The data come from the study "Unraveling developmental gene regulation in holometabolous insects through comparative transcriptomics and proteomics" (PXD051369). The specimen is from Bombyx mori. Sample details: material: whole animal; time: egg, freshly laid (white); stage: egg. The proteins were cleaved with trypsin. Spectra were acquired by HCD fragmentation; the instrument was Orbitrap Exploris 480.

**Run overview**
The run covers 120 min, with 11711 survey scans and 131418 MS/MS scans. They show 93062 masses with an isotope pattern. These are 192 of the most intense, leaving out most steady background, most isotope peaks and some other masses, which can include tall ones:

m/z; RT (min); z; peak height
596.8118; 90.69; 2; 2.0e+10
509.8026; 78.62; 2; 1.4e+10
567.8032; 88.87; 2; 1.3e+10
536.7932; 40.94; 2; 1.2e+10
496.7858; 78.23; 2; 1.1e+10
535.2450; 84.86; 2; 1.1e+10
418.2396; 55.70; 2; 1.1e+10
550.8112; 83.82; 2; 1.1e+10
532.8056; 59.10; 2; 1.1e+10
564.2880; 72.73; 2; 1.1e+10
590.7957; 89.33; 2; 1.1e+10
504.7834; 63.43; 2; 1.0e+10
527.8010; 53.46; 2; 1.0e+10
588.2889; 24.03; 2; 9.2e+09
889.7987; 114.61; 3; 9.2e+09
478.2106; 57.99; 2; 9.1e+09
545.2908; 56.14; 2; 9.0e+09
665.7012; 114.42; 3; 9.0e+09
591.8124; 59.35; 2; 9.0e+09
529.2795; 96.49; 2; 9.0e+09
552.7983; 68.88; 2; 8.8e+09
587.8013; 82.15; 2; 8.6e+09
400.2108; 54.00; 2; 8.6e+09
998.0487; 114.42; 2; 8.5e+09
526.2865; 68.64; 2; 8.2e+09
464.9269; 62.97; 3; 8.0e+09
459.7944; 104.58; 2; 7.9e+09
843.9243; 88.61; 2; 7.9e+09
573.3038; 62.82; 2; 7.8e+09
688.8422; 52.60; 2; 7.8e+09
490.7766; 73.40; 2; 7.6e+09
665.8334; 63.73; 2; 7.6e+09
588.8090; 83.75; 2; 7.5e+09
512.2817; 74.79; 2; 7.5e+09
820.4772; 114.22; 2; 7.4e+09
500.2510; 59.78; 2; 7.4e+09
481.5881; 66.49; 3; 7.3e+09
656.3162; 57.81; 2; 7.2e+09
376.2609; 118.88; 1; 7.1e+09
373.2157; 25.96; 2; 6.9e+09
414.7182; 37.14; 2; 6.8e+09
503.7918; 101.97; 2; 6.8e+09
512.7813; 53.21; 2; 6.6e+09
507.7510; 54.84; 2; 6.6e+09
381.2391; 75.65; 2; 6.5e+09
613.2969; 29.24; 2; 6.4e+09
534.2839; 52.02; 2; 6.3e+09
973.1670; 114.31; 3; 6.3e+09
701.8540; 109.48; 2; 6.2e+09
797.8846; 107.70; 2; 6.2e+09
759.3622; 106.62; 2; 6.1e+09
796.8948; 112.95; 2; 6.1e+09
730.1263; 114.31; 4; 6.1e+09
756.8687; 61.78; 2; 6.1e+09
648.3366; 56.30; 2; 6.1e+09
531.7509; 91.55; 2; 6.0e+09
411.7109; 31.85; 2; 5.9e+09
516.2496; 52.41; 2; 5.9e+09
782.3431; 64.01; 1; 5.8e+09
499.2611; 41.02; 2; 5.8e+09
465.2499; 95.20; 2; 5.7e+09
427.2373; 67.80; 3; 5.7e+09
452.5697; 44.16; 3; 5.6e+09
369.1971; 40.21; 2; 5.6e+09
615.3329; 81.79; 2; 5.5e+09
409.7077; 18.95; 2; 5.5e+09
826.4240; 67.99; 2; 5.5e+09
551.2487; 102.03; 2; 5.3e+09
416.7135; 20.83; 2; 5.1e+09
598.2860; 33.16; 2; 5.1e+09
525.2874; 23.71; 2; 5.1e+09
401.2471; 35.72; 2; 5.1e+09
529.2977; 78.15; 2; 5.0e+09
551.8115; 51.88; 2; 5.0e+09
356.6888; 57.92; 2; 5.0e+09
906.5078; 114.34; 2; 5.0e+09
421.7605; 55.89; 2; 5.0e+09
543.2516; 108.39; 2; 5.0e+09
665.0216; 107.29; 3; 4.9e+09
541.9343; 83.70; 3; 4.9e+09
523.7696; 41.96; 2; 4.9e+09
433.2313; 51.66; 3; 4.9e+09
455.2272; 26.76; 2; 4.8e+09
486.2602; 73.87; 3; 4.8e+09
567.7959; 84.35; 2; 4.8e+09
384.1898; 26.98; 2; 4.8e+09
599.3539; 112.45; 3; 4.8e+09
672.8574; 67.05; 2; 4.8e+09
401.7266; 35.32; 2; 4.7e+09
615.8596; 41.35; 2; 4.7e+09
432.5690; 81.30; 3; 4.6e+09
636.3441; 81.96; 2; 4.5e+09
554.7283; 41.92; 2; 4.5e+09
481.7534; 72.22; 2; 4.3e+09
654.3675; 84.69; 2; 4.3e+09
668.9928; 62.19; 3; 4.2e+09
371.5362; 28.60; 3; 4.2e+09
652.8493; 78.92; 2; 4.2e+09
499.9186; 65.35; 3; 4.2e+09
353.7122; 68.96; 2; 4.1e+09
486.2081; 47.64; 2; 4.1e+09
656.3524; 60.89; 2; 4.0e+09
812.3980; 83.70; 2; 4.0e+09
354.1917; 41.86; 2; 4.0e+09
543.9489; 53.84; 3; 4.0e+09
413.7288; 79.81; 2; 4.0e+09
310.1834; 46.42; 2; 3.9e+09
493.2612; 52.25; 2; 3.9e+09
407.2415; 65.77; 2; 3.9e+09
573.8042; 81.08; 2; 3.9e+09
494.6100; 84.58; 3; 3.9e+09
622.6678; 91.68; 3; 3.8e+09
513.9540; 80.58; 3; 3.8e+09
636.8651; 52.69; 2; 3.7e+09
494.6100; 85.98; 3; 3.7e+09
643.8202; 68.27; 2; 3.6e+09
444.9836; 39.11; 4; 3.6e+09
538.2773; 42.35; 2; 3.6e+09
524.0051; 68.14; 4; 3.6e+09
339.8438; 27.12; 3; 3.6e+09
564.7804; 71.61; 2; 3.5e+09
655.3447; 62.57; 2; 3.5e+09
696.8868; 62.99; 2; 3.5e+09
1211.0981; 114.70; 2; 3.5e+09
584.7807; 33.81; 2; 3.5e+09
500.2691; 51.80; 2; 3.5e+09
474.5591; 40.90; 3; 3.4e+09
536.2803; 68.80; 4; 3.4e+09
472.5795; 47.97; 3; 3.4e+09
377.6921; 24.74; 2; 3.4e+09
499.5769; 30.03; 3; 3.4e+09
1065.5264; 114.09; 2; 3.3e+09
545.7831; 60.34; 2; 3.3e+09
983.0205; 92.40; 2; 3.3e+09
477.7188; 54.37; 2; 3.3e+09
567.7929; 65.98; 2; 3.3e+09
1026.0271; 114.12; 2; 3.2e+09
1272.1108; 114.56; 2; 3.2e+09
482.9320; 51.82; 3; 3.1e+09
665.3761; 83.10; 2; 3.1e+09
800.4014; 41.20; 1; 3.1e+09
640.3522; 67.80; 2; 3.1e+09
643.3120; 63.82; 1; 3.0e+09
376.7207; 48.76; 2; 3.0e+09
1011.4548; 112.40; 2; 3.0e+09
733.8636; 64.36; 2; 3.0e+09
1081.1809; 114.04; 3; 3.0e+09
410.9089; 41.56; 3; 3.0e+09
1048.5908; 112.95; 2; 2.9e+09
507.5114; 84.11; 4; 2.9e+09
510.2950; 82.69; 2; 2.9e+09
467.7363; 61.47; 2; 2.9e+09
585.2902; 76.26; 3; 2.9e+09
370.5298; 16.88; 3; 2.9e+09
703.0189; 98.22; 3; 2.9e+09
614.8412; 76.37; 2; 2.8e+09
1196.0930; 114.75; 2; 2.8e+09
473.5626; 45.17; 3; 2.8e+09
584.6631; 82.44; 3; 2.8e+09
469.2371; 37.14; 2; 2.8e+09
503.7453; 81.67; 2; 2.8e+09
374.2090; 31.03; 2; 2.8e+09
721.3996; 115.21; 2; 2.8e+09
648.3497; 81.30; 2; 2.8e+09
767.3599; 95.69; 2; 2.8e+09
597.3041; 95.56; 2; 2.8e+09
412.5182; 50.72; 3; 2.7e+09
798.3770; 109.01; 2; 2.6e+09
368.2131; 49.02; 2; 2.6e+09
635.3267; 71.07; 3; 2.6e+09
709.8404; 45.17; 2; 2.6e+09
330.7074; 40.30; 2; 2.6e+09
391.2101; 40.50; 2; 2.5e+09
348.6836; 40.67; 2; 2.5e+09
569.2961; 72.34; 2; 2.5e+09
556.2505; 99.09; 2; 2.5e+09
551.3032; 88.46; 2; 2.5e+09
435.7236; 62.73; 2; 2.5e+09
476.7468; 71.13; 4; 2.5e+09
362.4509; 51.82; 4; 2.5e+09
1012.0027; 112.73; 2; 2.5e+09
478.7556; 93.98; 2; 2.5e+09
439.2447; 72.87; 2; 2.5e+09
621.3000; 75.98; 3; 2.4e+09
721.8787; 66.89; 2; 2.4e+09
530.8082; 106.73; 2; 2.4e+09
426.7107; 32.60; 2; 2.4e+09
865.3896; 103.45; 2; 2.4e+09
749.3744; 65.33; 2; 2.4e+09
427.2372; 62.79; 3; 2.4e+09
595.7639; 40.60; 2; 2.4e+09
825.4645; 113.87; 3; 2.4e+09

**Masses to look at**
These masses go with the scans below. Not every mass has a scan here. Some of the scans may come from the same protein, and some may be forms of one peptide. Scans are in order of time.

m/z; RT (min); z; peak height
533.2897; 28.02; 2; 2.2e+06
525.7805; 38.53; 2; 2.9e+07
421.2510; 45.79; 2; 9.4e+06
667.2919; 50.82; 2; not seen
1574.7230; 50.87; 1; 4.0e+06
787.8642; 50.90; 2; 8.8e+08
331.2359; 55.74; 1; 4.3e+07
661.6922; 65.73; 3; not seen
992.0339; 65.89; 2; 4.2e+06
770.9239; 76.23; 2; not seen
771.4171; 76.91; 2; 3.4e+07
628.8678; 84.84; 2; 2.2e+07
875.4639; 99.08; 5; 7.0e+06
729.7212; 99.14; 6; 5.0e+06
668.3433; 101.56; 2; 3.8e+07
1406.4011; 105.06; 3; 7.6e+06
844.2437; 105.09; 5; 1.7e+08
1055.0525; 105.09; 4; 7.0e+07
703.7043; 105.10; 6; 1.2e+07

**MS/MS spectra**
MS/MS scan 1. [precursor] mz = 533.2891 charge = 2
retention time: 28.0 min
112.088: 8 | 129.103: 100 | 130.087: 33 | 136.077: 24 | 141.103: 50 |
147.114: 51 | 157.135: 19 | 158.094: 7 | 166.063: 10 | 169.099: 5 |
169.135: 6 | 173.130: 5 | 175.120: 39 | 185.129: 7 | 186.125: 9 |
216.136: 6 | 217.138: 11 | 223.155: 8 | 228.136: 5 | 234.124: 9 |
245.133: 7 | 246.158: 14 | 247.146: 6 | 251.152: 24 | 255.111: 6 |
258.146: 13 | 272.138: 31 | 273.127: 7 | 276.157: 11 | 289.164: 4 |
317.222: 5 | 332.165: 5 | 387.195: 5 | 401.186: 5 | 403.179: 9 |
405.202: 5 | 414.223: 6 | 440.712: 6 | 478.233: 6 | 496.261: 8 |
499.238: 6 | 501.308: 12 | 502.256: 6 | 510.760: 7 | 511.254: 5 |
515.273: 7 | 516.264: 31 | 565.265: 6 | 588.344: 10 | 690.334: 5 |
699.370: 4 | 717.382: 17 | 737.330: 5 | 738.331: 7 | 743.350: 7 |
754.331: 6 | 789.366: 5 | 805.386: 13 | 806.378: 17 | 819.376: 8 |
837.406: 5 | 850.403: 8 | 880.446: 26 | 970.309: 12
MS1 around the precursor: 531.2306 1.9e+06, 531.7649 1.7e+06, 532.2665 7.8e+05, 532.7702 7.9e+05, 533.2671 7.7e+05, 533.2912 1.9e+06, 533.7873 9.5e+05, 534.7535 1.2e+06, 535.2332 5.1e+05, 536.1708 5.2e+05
Assignments: 147.11: y1 +K, 317.22: y3 +GI, 501.31: y5 +PS, 588.34: y6 +S, 717.38: y7 +E, 880.45: y8 +Y, 478.23: b3 +K(+57.02)YE, 565.27: b4 +S, 806.38: b7 +PSG, 129.10: y1-H2O, 130.09: y1-NH3, 699.37: y7-H2O, 332.17: b2-NH3, 258.15: int. SGI, 136.08: imm. Y
Top candidate: K(+57.02)YESPSGIK - 75%; else (+57.02)-KYESPSGIK - 15%
The fragments leave the site open.

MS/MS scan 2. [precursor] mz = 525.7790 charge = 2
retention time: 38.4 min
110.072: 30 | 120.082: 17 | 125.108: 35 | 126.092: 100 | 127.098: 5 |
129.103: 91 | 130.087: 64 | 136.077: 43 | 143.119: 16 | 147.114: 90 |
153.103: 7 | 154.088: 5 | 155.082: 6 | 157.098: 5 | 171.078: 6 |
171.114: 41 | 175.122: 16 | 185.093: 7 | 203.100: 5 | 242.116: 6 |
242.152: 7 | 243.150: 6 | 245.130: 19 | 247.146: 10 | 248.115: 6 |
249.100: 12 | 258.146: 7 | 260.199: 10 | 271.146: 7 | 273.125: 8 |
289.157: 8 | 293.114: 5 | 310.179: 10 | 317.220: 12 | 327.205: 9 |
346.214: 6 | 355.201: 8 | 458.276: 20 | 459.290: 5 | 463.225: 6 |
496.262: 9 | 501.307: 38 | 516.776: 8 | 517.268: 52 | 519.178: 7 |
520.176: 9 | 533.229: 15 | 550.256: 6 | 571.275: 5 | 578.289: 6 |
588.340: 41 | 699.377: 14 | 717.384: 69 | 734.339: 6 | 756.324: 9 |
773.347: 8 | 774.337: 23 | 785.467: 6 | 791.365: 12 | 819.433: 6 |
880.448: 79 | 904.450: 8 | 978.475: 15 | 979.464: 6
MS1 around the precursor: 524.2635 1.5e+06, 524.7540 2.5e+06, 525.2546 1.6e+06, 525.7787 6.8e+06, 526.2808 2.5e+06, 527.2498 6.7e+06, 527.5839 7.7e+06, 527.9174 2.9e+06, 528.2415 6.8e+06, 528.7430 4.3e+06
Assignments: 147.11: y1 +K, 260.20: y2 +I, 317.22: y3 +G, 501.31: y5 +PS, 588.34: y6 +S, 717.38: y7 +E, 880.45: y8 +Y, 171.11: b1 +(+42.01)-K, 463.23: b3 +YE, 550.26: b4 +S, 734.34: b6 +PS, 791.37: b7 +G, 904.45: b8 +I, 129.10: y1-H2O, 130.09: y1-NH3, 242.15: y5-H2O++, 699.38: y7-H2O, 533.23: b4-NH3, 773.35: b7-H2O, 774.34: b7-NH3, 143.12: a1, 516.78: p-H2O++, 517.27: p-NH3++, 157.10: int. SP-CO, 185.09: int. SP, 242.12: int. PSG, 258.15: int. SGI, 293.11: int. YE, 355.20: int. PSGI, 136.08: imm. Y
Top candidate: (+42.01)-KYESPSGIK - 90%

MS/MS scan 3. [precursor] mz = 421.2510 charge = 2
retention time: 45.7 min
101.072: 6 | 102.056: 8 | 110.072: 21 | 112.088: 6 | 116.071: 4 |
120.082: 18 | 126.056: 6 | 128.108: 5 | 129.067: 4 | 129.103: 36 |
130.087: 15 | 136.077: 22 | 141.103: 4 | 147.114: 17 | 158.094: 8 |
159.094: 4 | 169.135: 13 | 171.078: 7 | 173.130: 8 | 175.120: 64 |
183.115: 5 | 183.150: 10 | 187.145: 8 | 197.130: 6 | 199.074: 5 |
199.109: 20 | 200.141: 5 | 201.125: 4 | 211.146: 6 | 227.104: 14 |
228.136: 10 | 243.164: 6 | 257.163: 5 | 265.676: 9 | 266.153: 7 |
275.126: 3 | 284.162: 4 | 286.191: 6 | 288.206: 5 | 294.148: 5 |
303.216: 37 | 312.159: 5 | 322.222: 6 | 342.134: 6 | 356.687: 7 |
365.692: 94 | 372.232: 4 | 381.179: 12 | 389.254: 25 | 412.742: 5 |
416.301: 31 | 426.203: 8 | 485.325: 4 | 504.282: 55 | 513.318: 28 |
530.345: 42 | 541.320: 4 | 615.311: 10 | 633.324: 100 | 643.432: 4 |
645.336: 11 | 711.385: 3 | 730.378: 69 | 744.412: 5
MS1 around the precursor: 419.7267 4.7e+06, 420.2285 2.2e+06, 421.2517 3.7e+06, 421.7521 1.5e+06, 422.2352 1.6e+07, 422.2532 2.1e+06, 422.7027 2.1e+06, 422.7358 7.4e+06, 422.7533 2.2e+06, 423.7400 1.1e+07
Assignments: 175.12: y1 +R, 303.22: y2 +K, 416.30: y3 +I, 530.35: y4 +N, 265.68: y4++, 643.43: y5 +L, 322.22: y5++, 199.07: b2 +(-17.03)-QS, 312.16: b3 +L, 426.20: b4 +N, 158.09: y1-NH3, 286.19: y2-NH3, 513.32: y4-NH3, 257.16: y4-NH3++, 294.15: b3-H2O, 171.08: a2, 284.16: a3, 412.74: p-NH3++, 101.07: imm. Q, 112.09: imm. R-NH3
Top candidate: (-17.03)-QSLNIKR - 99%
Probably co-isolated: LPEDTLR/2 at m/z 422.23, with 211.15: b2, 288.21: y2, 389.25: y3, 504.28: y4, 633.32: y5, 730.38: y6

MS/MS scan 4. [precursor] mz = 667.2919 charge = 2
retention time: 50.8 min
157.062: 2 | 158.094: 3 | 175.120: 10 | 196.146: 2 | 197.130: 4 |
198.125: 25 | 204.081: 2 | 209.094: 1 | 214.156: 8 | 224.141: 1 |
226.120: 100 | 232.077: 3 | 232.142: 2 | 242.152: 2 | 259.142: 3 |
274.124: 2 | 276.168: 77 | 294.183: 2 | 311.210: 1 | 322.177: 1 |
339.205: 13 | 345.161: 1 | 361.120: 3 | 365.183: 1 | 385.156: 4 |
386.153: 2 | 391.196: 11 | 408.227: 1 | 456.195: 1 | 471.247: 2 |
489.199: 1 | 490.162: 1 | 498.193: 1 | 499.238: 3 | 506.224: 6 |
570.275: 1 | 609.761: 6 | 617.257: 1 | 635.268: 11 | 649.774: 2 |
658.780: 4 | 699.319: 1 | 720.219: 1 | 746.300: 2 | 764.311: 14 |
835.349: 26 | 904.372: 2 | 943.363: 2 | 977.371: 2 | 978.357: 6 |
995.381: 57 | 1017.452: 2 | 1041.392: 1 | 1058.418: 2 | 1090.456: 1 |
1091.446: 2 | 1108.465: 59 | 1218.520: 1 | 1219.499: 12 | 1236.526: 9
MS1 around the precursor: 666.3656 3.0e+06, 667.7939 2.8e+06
Assignments: 175.12: y1 +R, 276.17: y2 +T, 391.20: y3 +D, 506.22: y4 +D, 635.27: y5 +E, 764.31: y6 +E, 835.35: y7 +A, 995.38: y8 +C(+57.02), 498.19: y8++, 1108.47: y9 +I, 1236.53: y10 +Q, 226.12: b2 +PQ, 339.21: b3 +I, 499.24: b4 +C(+57.02), 570.28: b5 +A, 699.32: b6 +E, 1058.42: b9 +EDD, 158.09: y1-NH3, 259.14: y2-NH3, 489.20: y4-NH3, 617.26: y5-H2O, 746.30: y6-H2O, 977.37: y8-H2O, 978.36: y8-NH3, 1090.46: y9-H2O, 1091.45: y9-NH3, 1218.52: y10-H2O, 1219.50: y10-NH3, 609.76: y10-H2O++, 209.09: b2-NH3, 322.18: b3-NH3, 1041.39: b9-NH3, 198.13: a2, 311.21: a3, 658.78: p-NH3++, 204.08: int. C(+57.02)A-CO, 214.16: int. QI-CO, 232.08: int. C(+57.02)A, 242.15: int. QI, 274.12: int. IC(+57.02), 345.16: int. IC(+57.02)A, 361.12: int. C(+57.02)AE, 490.16: int. C(+57.02)AEE
Top candidate: PQIC(+57.02)AEEDDTR - 99%

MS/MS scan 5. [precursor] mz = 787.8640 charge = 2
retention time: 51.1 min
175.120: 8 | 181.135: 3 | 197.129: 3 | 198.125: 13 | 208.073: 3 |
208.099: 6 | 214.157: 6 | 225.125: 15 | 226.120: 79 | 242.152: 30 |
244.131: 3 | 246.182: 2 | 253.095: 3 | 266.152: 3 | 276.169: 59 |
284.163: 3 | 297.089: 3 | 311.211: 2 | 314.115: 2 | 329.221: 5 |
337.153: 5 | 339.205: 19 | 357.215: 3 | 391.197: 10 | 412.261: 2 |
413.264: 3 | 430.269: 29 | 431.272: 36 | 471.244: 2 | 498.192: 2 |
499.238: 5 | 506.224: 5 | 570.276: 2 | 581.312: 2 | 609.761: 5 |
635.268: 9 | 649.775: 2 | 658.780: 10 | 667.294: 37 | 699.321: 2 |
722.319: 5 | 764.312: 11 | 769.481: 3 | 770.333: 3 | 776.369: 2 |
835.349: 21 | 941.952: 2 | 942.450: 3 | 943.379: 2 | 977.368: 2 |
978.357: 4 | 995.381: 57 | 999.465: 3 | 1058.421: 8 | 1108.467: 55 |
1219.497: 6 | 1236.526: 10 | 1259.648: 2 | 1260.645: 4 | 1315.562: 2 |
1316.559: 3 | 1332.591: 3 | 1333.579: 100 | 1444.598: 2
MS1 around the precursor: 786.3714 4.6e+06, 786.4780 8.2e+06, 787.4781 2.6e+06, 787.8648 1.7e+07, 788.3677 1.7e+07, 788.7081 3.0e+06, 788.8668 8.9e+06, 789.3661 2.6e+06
Relative to scan 4, the neutral mass is about 241.14 Da heavier. Shared peaks include that scan's y4, y5, y6, y7, y8, y8++, y9 and y10.
Assignments: 175.12: y1 +R, 276.17: y2 +T, 391.20: y3 +D, 506.22: y4 +D, 635.27: y5 +E, 764.31: y6 +E, 835.35: y7 +A, 995.38: y8 +C(+57.02), 498.19: y8++, 1108.47: y9 +I, 1236.53: y10 +Q, 1333.58: y11 +P, 667.29: y11++, 242.15: b2 +IQ, 339.21: b3 +P, 977.37: y8-H2O, 978.36: y8-NH3, 1219.50: y10-NH3, 609.76: y10-H2O++, 1315.56: y11-H2O, 1316.56: y11-NH3, 658.78: y11-NH3++, 722.32: y12-H2O++, 225.13: b2-NH3, 214.16: a2, 311.21: a3, 198.13: int. QP-CO, 226.12: int. QP, 499.24: int. PQIC(+57.02), 570.28: int. PQIC(+57.02)A, 699.32: int. PQIC(+57.02)AE
Top candidate: IQPQIC(+57.02)AEEDDTR - 99%

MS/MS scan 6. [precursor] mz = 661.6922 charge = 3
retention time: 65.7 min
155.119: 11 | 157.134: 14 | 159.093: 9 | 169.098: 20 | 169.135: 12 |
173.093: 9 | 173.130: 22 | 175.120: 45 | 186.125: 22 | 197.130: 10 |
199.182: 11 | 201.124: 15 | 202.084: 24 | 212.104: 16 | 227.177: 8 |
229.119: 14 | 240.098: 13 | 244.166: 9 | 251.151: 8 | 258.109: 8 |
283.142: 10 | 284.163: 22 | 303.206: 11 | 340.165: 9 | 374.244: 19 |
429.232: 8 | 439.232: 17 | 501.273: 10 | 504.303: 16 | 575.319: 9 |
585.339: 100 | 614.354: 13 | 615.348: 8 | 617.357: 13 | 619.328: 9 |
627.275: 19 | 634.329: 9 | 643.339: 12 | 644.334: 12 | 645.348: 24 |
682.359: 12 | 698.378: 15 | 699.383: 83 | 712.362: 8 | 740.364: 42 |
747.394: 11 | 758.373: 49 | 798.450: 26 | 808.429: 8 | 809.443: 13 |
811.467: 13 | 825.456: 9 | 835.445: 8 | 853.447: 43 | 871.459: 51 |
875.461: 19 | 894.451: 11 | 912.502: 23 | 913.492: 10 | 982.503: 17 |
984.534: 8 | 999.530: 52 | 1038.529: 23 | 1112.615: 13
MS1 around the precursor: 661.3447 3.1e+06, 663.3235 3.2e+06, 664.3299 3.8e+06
Assignments: 303.21: y3 +GVK, 374.24: y4 +A, 585.34: y6 +PN, 699.38: y7 +N, 798.45: y8 +V, 912.50: y9 +N, 999.53: y10 +S, 1112.62: y11 +I, 258.11: b2 +EQ, 758.37: b7, 871.46: b8 +I, 984.53: b9 +I, 682.36: y7-NH3, 982.50: y10-NH3, 240.10: b2-H2O, 627.28: b6-H2O, 740.36: b7-H2O, 853.45: b8-H2O, 634.33: b12-NH3++, 173.13: int. IS-CO, 186.13: int. GK, 199.18: int. II-CO, 201.12: int. IS, 202.08: int. SN, 212.10: int. NP, 227.18: int. II, 229.12: int. DI, 283.14: int. PNA, 340.17: int. PNAG, 439.23: int. PNAGV
Top candidate: EQGKSDIIISNVNPNAGVK - 99%

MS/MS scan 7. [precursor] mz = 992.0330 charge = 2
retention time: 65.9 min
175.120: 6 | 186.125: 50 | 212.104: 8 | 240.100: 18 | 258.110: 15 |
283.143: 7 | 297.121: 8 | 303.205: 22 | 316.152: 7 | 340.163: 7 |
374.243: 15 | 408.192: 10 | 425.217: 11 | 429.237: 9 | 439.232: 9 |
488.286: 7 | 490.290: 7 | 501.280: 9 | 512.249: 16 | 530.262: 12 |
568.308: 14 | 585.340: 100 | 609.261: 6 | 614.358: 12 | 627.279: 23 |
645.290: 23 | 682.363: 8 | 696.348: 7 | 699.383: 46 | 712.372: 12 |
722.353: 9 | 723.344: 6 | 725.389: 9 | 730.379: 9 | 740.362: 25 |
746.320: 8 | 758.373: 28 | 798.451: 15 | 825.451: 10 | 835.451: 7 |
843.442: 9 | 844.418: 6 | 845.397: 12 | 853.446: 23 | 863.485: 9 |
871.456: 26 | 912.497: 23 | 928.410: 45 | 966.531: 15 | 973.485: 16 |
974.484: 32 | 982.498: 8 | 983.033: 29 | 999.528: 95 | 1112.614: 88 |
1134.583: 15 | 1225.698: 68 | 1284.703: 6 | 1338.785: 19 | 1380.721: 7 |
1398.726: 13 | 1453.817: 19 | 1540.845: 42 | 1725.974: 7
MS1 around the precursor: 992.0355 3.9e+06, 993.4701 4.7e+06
Same neutral mass as scan 6, in a different charge state and at about the same time. Shared peaks include that scan's y3, y4, y6, y7, y8, y9, y10 and y11.
Assignments: 303.21: y3 +GVK, 374.24: y4 +A, 488.29: y5 +N, 585.34: y6 +P, 699.38: y7 +N, 798.45: y8 +V, 912.50: y9 +N, 999.53: y10 +S, 1112.61: y11 +I, 1225.70: y12 +I, 1338.79: y13 +I, 1453.82: y14 +D, 1540.85: y15 +S, 1725.97: y17 +GK, 863.49: y17++, 258.11: b2 +EQ, 530.26: b5 +GKS, 645.29: b6 +D, 758.37: b7 +I, 871.46: b8 +I, 1398.73: b13, 568.31: y6-NH3, 682.36: y7-NH3, 982.50: y10-NH3, 240.10: b2-H2O, 297.12: b3-H2O, 425.22: b4-H2O, 512.25: b5-H2O, 627.28: b6-H2O, 740.36: b7-H2O, 853.45: b8-H2O, 966.53: b9-H2O, 1380.72: b13-H2O, 730.38: a7, 983.03: p-H2O++, 186.13: int. GK, 212.10: int. NP, 283.14: int. PNA, 316.15: int. SDI, 340.16: int. PNAG, 429.24: int. SDII, 439.23: int. PNAGV
Top candidate: EQGKSDIIISNVNPNAGVK - 99%

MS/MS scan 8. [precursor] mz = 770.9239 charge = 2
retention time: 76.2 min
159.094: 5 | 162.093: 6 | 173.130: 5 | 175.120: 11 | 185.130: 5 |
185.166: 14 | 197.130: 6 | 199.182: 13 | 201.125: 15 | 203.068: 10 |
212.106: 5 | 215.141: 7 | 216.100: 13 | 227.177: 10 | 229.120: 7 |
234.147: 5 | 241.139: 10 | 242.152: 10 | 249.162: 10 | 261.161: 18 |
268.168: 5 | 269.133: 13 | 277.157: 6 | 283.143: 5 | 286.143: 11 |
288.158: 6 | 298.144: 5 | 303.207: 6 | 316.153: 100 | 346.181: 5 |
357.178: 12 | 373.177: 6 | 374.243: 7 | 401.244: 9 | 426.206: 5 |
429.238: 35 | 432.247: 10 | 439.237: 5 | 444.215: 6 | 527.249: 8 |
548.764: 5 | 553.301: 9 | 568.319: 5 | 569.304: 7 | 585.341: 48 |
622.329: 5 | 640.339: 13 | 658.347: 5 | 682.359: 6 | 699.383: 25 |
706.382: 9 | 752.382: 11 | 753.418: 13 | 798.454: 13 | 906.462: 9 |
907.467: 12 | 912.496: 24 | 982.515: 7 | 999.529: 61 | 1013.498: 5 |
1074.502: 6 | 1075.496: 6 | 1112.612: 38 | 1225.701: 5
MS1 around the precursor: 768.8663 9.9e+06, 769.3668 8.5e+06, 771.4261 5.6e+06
Compared with scan 7, the neutral mass is about 442.22 Da lighter. The peaks in common include that scan's y4, y6, y7, y8, y9, y10, y11 and y12. Shifted by that mass: scan 7's b6 to 203.07 (b2 here), b7 to 316.15 (b3 here), b8 to 429.24 (b4 here).
Assignments: 303.21: y3 +GVK, 374.24: y4 +A, 585.34: y6 +PN, 699.38: y7 +N, 798.45: y8 +V, 912.50: y9 +N, 999.53: y10 +S, 1112.61: y11 +I, 1225.70: y12 +I, 203.07: b2 +SD, 316.15: b3 +I, 429.24: b4 +I, 568.32: y6-NH3, 682.36: y7-NH3, 298.14: b3-H2O, 288.16: a3, 401.24: a4, 173.13: int. IS-CO, 199.18: int. II-CO, 201.13: int. IS, 212.11: int. NP, 227.18: int. II, 229.12: int. DI, 283.14: int. PNA, 439.24: int. PNAGV
Top candidate: SDIIISNVNPNAGVK - 99%

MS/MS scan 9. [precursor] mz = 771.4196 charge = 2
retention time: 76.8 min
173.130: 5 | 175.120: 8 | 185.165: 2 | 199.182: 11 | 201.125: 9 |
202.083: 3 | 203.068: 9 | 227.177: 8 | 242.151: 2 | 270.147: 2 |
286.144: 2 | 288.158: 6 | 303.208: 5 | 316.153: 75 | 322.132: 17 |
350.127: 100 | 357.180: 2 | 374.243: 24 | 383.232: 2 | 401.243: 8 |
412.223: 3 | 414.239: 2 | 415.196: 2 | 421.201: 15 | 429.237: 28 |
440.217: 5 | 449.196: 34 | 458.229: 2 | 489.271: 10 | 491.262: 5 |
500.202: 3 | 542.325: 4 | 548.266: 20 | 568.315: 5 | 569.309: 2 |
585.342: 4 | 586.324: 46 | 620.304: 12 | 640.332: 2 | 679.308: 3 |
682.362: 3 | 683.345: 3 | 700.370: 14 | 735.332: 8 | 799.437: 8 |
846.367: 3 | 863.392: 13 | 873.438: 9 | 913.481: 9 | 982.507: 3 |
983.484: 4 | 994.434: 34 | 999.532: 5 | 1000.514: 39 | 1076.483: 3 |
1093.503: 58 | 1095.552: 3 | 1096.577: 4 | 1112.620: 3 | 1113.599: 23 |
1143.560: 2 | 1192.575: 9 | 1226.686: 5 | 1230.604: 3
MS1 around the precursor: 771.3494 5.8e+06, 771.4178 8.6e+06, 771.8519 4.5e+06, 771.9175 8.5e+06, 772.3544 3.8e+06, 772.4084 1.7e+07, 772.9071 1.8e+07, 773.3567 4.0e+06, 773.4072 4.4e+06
Relative to scan 8, the neutral mass is about 0.99 Da heavier. Recurring here: that scan's b2, b3, b4, y3 and y4. Moved by the same mass: scan 8's y6 to 586.32, y7 to 700.37, y8 to 799.44, y9 to 913.48, y10 to 1000.51.
Assignments: 303.21: y3 +GVK, 374.24: y4 +A, 489.27: y5 +N(+0.98), 586.32: y6 +P, 700.37: y7 +N, 799.44: y8 +V, 913.48: y9 +N, 1000.51: y10 +S, 1113.60: y11 +I, 1226.69: y12 +I, 203.07: b2 +SD, 316.15: b3 +I, 429.24: b4 +I, 542.33: b5 +I, 683.35: y7-NH3, 982.51: y10-H2O, 983.48: y10-NH3, 1096.58: y11-NH3, 288.16: a3, 401.24: a4, 173.13: int. IS-CO, 199.18: int. II-CO, 201.13: int. IS, 202.08: int. SN, 227.18: int. II, 414.24: int. ISNV, 415.20: int. SNVN, 440.22: int. PN(+0.98)AGV
Top candidate: SDIIISNVNPN(+0.98)AGVK - 99%

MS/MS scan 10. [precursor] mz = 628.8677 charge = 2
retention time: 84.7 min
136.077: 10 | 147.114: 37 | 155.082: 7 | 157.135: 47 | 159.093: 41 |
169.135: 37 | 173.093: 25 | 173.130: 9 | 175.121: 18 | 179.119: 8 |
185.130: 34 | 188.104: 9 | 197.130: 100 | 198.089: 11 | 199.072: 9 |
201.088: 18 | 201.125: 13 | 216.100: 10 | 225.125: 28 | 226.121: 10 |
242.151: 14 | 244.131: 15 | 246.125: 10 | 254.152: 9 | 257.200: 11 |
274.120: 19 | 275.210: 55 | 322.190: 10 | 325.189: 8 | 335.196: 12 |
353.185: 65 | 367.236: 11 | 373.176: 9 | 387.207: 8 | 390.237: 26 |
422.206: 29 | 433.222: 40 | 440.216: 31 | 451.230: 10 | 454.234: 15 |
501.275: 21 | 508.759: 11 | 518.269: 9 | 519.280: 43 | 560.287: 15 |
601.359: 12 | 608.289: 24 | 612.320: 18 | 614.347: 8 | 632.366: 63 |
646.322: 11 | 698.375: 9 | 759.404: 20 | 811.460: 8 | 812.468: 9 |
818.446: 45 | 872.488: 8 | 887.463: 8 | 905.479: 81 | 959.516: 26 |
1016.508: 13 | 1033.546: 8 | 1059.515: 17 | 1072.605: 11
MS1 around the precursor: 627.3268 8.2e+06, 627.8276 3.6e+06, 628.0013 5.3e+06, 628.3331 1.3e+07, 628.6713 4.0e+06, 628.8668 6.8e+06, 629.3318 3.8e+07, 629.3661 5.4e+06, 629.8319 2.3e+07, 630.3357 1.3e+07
Assignments: 147.11: y1 +K, 646.32: y5, 759.40: y6 +L, 872.49: y7 +L, 959.52: y8 +S, 1072.61: y9 +I, 185.13: b2 +AI, 367.24: b4-H2O, 157.14: a2
Top candidate: AIISLLQNEQK - 90%

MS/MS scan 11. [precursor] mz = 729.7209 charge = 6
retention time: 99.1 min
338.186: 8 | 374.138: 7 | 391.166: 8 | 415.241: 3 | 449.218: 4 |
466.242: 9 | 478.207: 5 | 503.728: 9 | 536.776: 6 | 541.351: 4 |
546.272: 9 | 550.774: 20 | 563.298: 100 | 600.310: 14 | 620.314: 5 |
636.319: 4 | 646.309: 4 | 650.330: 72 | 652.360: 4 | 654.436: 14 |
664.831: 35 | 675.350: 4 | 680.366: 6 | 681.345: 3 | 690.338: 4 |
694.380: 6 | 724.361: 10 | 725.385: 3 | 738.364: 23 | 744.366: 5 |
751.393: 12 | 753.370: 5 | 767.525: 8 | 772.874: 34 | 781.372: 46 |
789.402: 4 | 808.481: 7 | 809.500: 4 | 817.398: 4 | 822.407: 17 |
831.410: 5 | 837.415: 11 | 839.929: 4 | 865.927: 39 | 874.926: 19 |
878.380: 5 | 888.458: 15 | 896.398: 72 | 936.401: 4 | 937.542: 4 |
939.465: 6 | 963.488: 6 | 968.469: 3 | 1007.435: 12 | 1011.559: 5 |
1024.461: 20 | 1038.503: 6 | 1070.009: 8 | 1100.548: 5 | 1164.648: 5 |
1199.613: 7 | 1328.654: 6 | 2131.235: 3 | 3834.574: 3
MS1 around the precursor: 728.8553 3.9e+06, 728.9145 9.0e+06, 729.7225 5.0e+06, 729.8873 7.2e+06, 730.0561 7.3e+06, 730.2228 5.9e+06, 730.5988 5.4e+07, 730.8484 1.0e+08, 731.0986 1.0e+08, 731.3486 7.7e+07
Assignments: 808.48: y8, 675.35: y13++, 789.40: y15++ +EV, 839.93: y16++ +T, 888.46: y17++ +P, 968.47: y18++ +C(+57.02), 541.35: b5, 654.44: b6 +L, 767.53: b7 +L, 1011.56: b18++, 1100.55: b30+++, 831.41: y16-NH3++
Top candidate: RAIISLLQNEQKPSTQVDVFGIC(+57.02)PTEVSTSHEGGAVIVHR - 90%

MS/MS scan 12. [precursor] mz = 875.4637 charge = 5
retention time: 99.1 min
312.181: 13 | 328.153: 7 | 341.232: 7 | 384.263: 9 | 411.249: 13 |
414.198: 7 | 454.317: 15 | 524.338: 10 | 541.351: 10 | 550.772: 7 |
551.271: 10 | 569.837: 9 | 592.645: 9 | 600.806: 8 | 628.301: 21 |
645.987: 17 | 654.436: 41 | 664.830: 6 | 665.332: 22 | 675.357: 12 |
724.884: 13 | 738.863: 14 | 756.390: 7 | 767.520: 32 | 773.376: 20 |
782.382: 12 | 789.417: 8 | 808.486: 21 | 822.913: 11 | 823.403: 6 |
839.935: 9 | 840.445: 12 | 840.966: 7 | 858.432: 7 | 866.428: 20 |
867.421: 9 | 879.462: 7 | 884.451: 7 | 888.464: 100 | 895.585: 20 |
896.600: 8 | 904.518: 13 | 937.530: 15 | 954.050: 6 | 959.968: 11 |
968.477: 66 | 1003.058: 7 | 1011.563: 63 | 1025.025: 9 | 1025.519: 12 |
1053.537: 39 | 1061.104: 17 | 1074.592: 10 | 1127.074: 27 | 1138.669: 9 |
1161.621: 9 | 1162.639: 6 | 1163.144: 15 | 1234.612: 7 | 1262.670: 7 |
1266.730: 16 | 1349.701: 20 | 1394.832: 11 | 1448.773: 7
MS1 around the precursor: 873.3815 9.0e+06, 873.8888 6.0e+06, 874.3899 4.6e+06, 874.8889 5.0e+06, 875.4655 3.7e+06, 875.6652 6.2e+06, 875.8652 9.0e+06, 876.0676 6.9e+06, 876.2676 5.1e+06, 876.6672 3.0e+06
Same neutral mass as scan 11, in a different charge state and at about the same time. Shared peaks include that scan's b7, b18++, y8, y13++, y15++, y16++, y17++ and y18++.
Assignments: 312.18: y2 +HR, 411.25: y3 +V, 524.34: y4 +I, 808.49: y8, 937.53: y9 +E, 1074.59: y10 +H, 1161.62: y11 +S, 1262.67: y12 +T, 1349.70: y13 +S, 675.36: y13++, 1448.77: y14 +V, 724.88: y14++, 789.42: y15++ +E, 839.94: y16++ +T, 888.46: y17++ +P, 592.65: y17+++, 968.48: y18++ +C(+57.02), 645.99: y18+++, 1025.03: y19++ +I, 1053.54: y20++ +G, 1127.07: y21++ +F, 341.23: b3 +RAI, 454.32: b4 +I, 541.35: b5 +S, 654.44: b6 +L, 767.52: b7 +L, 384.26: b7++, 895.59: b8 +Q, 1138.67: b10 +NE, 569.84: b10++, 1266.73: b11 +Q, 1394.83: b12 +K, 904.52: b16++, 954.05: b17++ +V, 1011.56: b18++ +D, 1061.10: b19++ +V, 1163.14: b21++ +FG, 879.46: y17-H2O++, 959.97: y18-NH3++, 1003.06: b18-NH3++, 328.15: int. PTE, 628.30: int. PSTQVD, 1025.52: y19++ 13C
Top candidate: RAIISLLQNEQKPSTQVDVFGIC(+57.02)PTEVSTSHEGGAVIVHR - 99%

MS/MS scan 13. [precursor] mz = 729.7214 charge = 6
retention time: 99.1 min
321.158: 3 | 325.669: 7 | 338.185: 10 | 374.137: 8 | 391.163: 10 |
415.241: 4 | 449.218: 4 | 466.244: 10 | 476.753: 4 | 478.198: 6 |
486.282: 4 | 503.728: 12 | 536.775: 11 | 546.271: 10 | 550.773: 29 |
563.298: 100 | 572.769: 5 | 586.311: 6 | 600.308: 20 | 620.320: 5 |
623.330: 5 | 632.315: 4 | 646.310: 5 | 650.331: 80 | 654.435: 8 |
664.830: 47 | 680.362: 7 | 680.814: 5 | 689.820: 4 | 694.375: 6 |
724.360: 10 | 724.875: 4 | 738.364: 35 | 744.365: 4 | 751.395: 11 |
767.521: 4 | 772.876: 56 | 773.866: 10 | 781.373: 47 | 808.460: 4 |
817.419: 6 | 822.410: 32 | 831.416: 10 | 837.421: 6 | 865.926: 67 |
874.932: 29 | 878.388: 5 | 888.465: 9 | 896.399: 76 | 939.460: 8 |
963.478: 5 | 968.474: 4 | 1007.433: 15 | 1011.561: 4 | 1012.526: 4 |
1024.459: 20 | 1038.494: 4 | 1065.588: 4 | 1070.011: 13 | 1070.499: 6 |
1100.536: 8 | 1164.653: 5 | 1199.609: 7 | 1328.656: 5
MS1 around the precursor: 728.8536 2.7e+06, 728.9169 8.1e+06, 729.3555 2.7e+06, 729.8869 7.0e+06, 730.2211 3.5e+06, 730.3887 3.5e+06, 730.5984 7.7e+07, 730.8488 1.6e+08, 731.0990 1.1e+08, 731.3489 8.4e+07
The same neutral mass as scan 12, in a different charge state and at about the same time. Recurring here: that scan's b6, b7, b18++, y17++ and y18++.
Assignments: 888.47: y17++, 968.47: y18++ +C(+57.02), 654.44: b6, 767.52: b7 +L, 1011.56: b18++, 623.33: y12-NH3++, 831.42: y16-NH3++
Top candidate: RAIISLLQNEQKPSTQVDVFGIC(+57.02)PTEVSTSHEGGAVIVHR - 60%; else another sequence or form - 40%

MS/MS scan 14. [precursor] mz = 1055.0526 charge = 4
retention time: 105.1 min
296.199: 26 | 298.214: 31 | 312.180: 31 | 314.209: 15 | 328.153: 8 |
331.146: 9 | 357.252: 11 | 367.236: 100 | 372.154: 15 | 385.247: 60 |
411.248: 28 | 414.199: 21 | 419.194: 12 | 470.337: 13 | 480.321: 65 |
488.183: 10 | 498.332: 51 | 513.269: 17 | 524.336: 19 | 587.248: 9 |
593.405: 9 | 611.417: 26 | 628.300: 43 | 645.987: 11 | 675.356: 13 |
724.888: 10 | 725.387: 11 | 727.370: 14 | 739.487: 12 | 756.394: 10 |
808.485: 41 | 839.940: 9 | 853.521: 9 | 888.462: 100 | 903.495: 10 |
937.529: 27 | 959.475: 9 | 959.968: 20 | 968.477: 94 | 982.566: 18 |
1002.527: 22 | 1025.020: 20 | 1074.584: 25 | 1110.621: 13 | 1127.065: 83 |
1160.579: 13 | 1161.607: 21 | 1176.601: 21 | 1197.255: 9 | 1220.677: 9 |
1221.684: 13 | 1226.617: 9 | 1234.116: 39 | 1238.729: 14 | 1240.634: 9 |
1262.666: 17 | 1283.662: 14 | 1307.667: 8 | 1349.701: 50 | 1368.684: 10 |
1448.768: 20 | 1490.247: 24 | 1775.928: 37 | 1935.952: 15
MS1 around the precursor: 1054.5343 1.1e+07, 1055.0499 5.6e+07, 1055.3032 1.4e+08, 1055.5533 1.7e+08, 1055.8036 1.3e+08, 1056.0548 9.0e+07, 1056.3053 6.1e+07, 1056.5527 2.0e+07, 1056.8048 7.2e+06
Relative to scan 11, this peptide measures about 156.10 Da lighter. Recurring here: scan 11's y8, y13++, y16++, y17++ and y18++. Moved by the same mass: that scan's b5 to 385.25 (b4 here), b6 to 498.33 (b5 here), b7 to 611.42 (b6 here).
Assignments: 312.18: y2 +HR, 411.25: y3 +V, 524.34: y4 +I, 808.49: y8, 937.53: y9 +E, 1074.58: y10 +H, 1262.67: y12 +TS, 1349.70: y13 +S, 675.36: y13++, 1448.77: y14 +V, 724.89: y14++, 839.94: y16++ +TE, 1775.93: y17 +P, 888.46: y17++, 1935.95: y18 +C(+57.02), 968.48: y18++, 645.99: y18+++, 1025.02: y19++ +I, 1127.07: y21++ +FG, 1176.60: y22++ +V, 1234.12: y23++ +D, 1490.25: y28++, 1240.63: y34+++, 298.21: b3 +AII, 385.25: b4 +S, 498.33: b5 +L, 611.42: b6 +L, 853.52: b8 +QN, 982.57: b9 +E, 1110.62: b10 +Q, 1238.73: b11 +K, 959.48: y18-H2O++, 959.97: y18-NH3++, 367.24: b4-H2O, 480.32: b5-H2O, 593.41: b6-H2O, 1221.68: b11-NH3, 357.25: a4, 470.34: a5, 296.20: int. IIS-H2O, 314.21: int. IIS, 328.15: int. PTE, 331.15: int. GIC(+57.02), 372.15: int. QNE, 414.20: int. PSTQ, 419.19: int. DVFG, 488.18: int. C(+57.02)PTE, 513.27: int. PSTQV, 628.30: int. PSTQVD, 725.39: y14++ 13C
Top candidate: AIISLLQNEQKPSTQVDVFGIC(+57.02)PTEVSTSHEGGAVIVHR - 99%

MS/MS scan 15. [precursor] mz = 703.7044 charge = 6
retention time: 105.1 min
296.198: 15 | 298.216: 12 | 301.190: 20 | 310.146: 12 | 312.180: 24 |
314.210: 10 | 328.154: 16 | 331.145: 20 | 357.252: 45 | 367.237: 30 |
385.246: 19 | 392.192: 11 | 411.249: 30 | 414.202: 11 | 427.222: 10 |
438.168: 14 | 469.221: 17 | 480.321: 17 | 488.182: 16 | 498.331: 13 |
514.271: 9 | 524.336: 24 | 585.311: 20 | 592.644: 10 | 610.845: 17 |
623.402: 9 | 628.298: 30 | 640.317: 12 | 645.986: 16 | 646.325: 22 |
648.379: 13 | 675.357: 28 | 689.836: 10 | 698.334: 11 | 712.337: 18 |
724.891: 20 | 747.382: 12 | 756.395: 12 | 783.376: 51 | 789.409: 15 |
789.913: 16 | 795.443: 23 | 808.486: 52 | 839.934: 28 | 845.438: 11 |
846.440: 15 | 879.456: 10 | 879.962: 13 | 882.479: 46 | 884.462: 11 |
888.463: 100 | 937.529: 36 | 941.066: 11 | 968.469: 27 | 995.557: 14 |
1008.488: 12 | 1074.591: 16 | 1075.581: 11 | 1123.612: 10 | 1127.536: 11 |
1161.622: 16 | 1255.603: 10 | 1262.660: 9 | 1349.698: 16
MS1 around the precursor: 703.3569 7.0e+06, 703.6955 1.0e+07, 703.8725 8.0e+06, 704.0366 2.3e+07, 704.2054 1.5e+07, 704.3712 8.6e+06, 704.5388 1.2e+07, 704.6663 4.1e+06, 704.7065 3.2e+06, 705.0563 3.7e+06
The same neutral mass as scan 14, at another charge and at about the same time. Shared peaks include that scan's y12, y13, y13++, y14++, y16++, y17++, y18++ and y18+++.
Assignments: 312.18: y2 +HR, 411.25: y3 +V, 524.34: y4 +I, 623.40: y5 +V, 808.49: y8 +GGA, 937.53: y9 +E, 1074.59: y10 +H, 1161.62: y11 +S, 1262.66: y12 +T, 1349.70: y13 +S, 675.36: y13++, 724.89: y14++ +V, 789.41: y15++ +E, 839.93: y16++ +T, 888.46: y17++ +P, 592.64: y17+++, 968.47: y18++ +C(+57.02), 645.99: y18+++, 298.22: b3 +AII, 385.25: b4 +S, 498.33: b5 +L, 879.46: y17-H2O++, 879.96: y17-NH3++, 367.24: b4-H2O, 480.32: b5-H2O, 357.25: a4, 296.20: int. IIS-H2O, 314.21: int. IIS, 328.15: int. PTE, 331.15: int. GIC(+57.02), 414.20: int. PSTQ, 427.22: int. PTEV, 488.18: int. C(+57.02)PTE, 628.30: int. PSTQVD, 646.33: y18+++ 13C, 789.91: y15++ 13C
Top candidate: AIISLLQNEQKPSTQVDVFGIC(+57.02)PTEVSTSHEGGAVIVHR - 90%

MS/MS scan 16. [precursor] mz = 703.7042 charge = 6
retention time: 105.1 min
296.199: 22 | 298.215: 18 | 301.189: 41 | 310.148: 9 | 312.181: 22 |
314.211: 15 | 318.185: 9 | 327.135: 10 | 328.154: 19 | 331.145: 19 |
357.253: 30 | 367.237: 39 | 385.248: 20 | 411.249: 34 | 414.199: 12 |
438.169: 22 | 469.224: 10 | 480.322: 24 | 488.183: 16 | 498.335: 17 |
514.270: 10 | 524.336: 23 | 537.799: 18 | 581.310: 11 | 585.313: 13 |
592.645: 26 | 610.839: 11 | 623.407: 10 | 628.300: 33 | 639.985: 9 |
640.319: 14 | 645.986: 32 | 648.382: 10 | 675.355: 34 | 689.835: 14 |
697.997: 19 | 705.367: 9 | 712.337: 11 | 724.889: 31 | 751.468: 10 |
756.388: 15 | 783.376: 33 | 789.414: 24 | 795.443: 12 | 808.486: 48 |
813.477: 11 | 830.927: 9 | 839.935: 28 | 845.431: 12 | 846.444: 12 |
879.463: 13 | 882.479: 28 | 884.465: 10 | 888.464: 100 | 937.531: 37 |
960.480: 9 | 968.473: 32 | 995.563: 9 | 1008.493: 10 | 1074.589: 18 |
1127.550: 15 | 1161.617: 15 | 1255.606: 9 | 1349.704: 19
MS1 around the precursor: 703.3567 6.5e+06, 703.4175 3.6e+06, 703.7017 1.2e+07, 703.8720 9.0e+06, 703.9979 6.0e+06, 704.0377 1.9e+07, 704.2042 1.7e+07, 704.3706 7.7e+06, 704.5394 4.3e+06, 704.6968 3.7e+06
Same neutral mass as scan 14, at another charge and at about the same time. Shared peaks include scan 14's y10, y13, y13++, y14++, y16++, y17++, y18++ and y18+++.
Assignments: 312.18: y2 +HR, 411.25: y3 +V, 524.34: y4 +I, 623.41: y5 +V, 751.47: y7 +GA, 808.49: y8 +G, 937.53: y9 +E, 1074.59: y10 +H, 537.80: y10++, 1161.62: y11 +S, 581.31: y11++, 1349.70: y13 +ST, 675.36: y13++, 724.89: y14++ +V, 789.41: y15++ +E, 839.94: y16++ +T, 888.46: y17++ +P, 592.65: y17+++, 968.47: y18++ +C(+57.02), 645.99: y18+++, 298.22: b3 +AII, 385.25: b4 +S, 498.34: b5 +L, 830.93: y16-H2O++, 879.46: y17-H2O++, 367.24: b4-H2O, 480.32: b5-H2O, 357.25: a4, 296.20: int. IIS-H2O, 314.21: int. IIS, 318.19: int. FGI, 328.15: int. PTE, 331.15: int. GIC(+57.02), 414.20: int. PSTQ, 488.18: int. C(+57.02)PTE, 628.30: int. PSTQVD
Top candidate: AIISLLQNEQKPSTQVDVFGIC(+57.02)PTEVSTSHEGGAVIVHR - 90%

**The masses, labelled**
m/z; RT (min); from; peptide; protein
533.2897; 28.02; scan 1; K(+57.02)YESPSGIK (site uncertain); Apolipophorins (A0A8R2AKU9)
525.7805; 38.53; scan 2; (+42.01)-KYESPSGIK; Apolipophorins (A0A8R2AKU9)
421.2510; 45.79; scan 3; (-17.03)-QSLNIKR; Apolipophorins (A0A8R2AKU9)
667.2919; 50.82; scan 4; PQIC(+57.02)AEEDDTR; Apolipophorins (A0A8R2AKU9)
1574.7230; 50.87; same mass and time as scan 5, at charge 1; IQPQIC(+57.02)AEEDDTR; Apolipophorins (A0A8R2AKU9)
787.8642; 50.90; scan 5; IQPQIC(+57.02)AEEDDTR; Apolipophorins (A0A8R2AKU9)
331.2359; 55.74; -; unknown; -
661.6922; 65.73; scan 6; EQGKSDIIISNVNPNAGVK; Apolipophorins (A0A8R2AKU9)
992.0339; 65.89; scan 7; EQGKSDIIISNVNPNAGVK; Apolipophorins (A0A8R2AKU9)
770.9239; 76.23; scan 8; SDIIISNVNPNAGVK; Apolipophorins (A0A8R2AKU9)
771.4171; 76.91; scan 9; SDIIISNVNPN(+0.98)AGVK; Apolipophorins (A0A8R2AKU9)
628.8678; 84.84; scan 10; AIISLLQNEQK; Apolipophorins (A0A8R2AKU9)
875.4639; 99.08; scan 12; RAIISLLQNEQKPSTQVDVFGIC(+57.02)PTEVSTSHEGGAVIVHR; Apolipophorins (A0A8R2AKU9)
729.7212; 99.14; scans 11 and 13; RAIISLLQNEQKPSTQVDVFGIC(+57.02)PTEVSTSHEGGAVIVHR; Apolipophorins (A0A8R2AKU9)
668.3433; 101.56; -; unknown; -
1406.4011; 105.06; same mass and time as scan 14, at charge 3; AIISLLQNEQKPSTQVDVFGIC(+57.02)PTEVSTSHEGGAVIVHR; Apolipophorins (A0A8R2AKU9)
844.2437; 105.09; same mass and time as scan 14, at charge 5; AIISLLQNEQKPSTQVDVFGIC(+57.02)PTEVSTSHEGGAVIVHR; Apolipophorins (A0A8R2AKU9)
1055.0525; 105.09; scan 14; AIISLLQNEQKPSTQVDVFGIC(+57.02)PTEVSTSHEGGAVIVHR; Apolipophorins (A0A8R2AKU9)
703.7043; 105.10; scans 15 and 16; AIISLLQNEQKPSTQVDVFGIC(+57.02)PTEVSTSHEGGAVIVHR; Apolipophorins (A0A8R2AKU9)

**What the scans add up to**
- Scans 1, 2, 3, 4, 5, 6, 7, 8, 9, 10, 11, 12, 14, 15 and 16: 9 peptides of Apolipophorins (A0A8R2AKU9). These scans cover residues 99-107, 119-177 and 188-206 of its 3314 residues. Scan 13 may belong here too.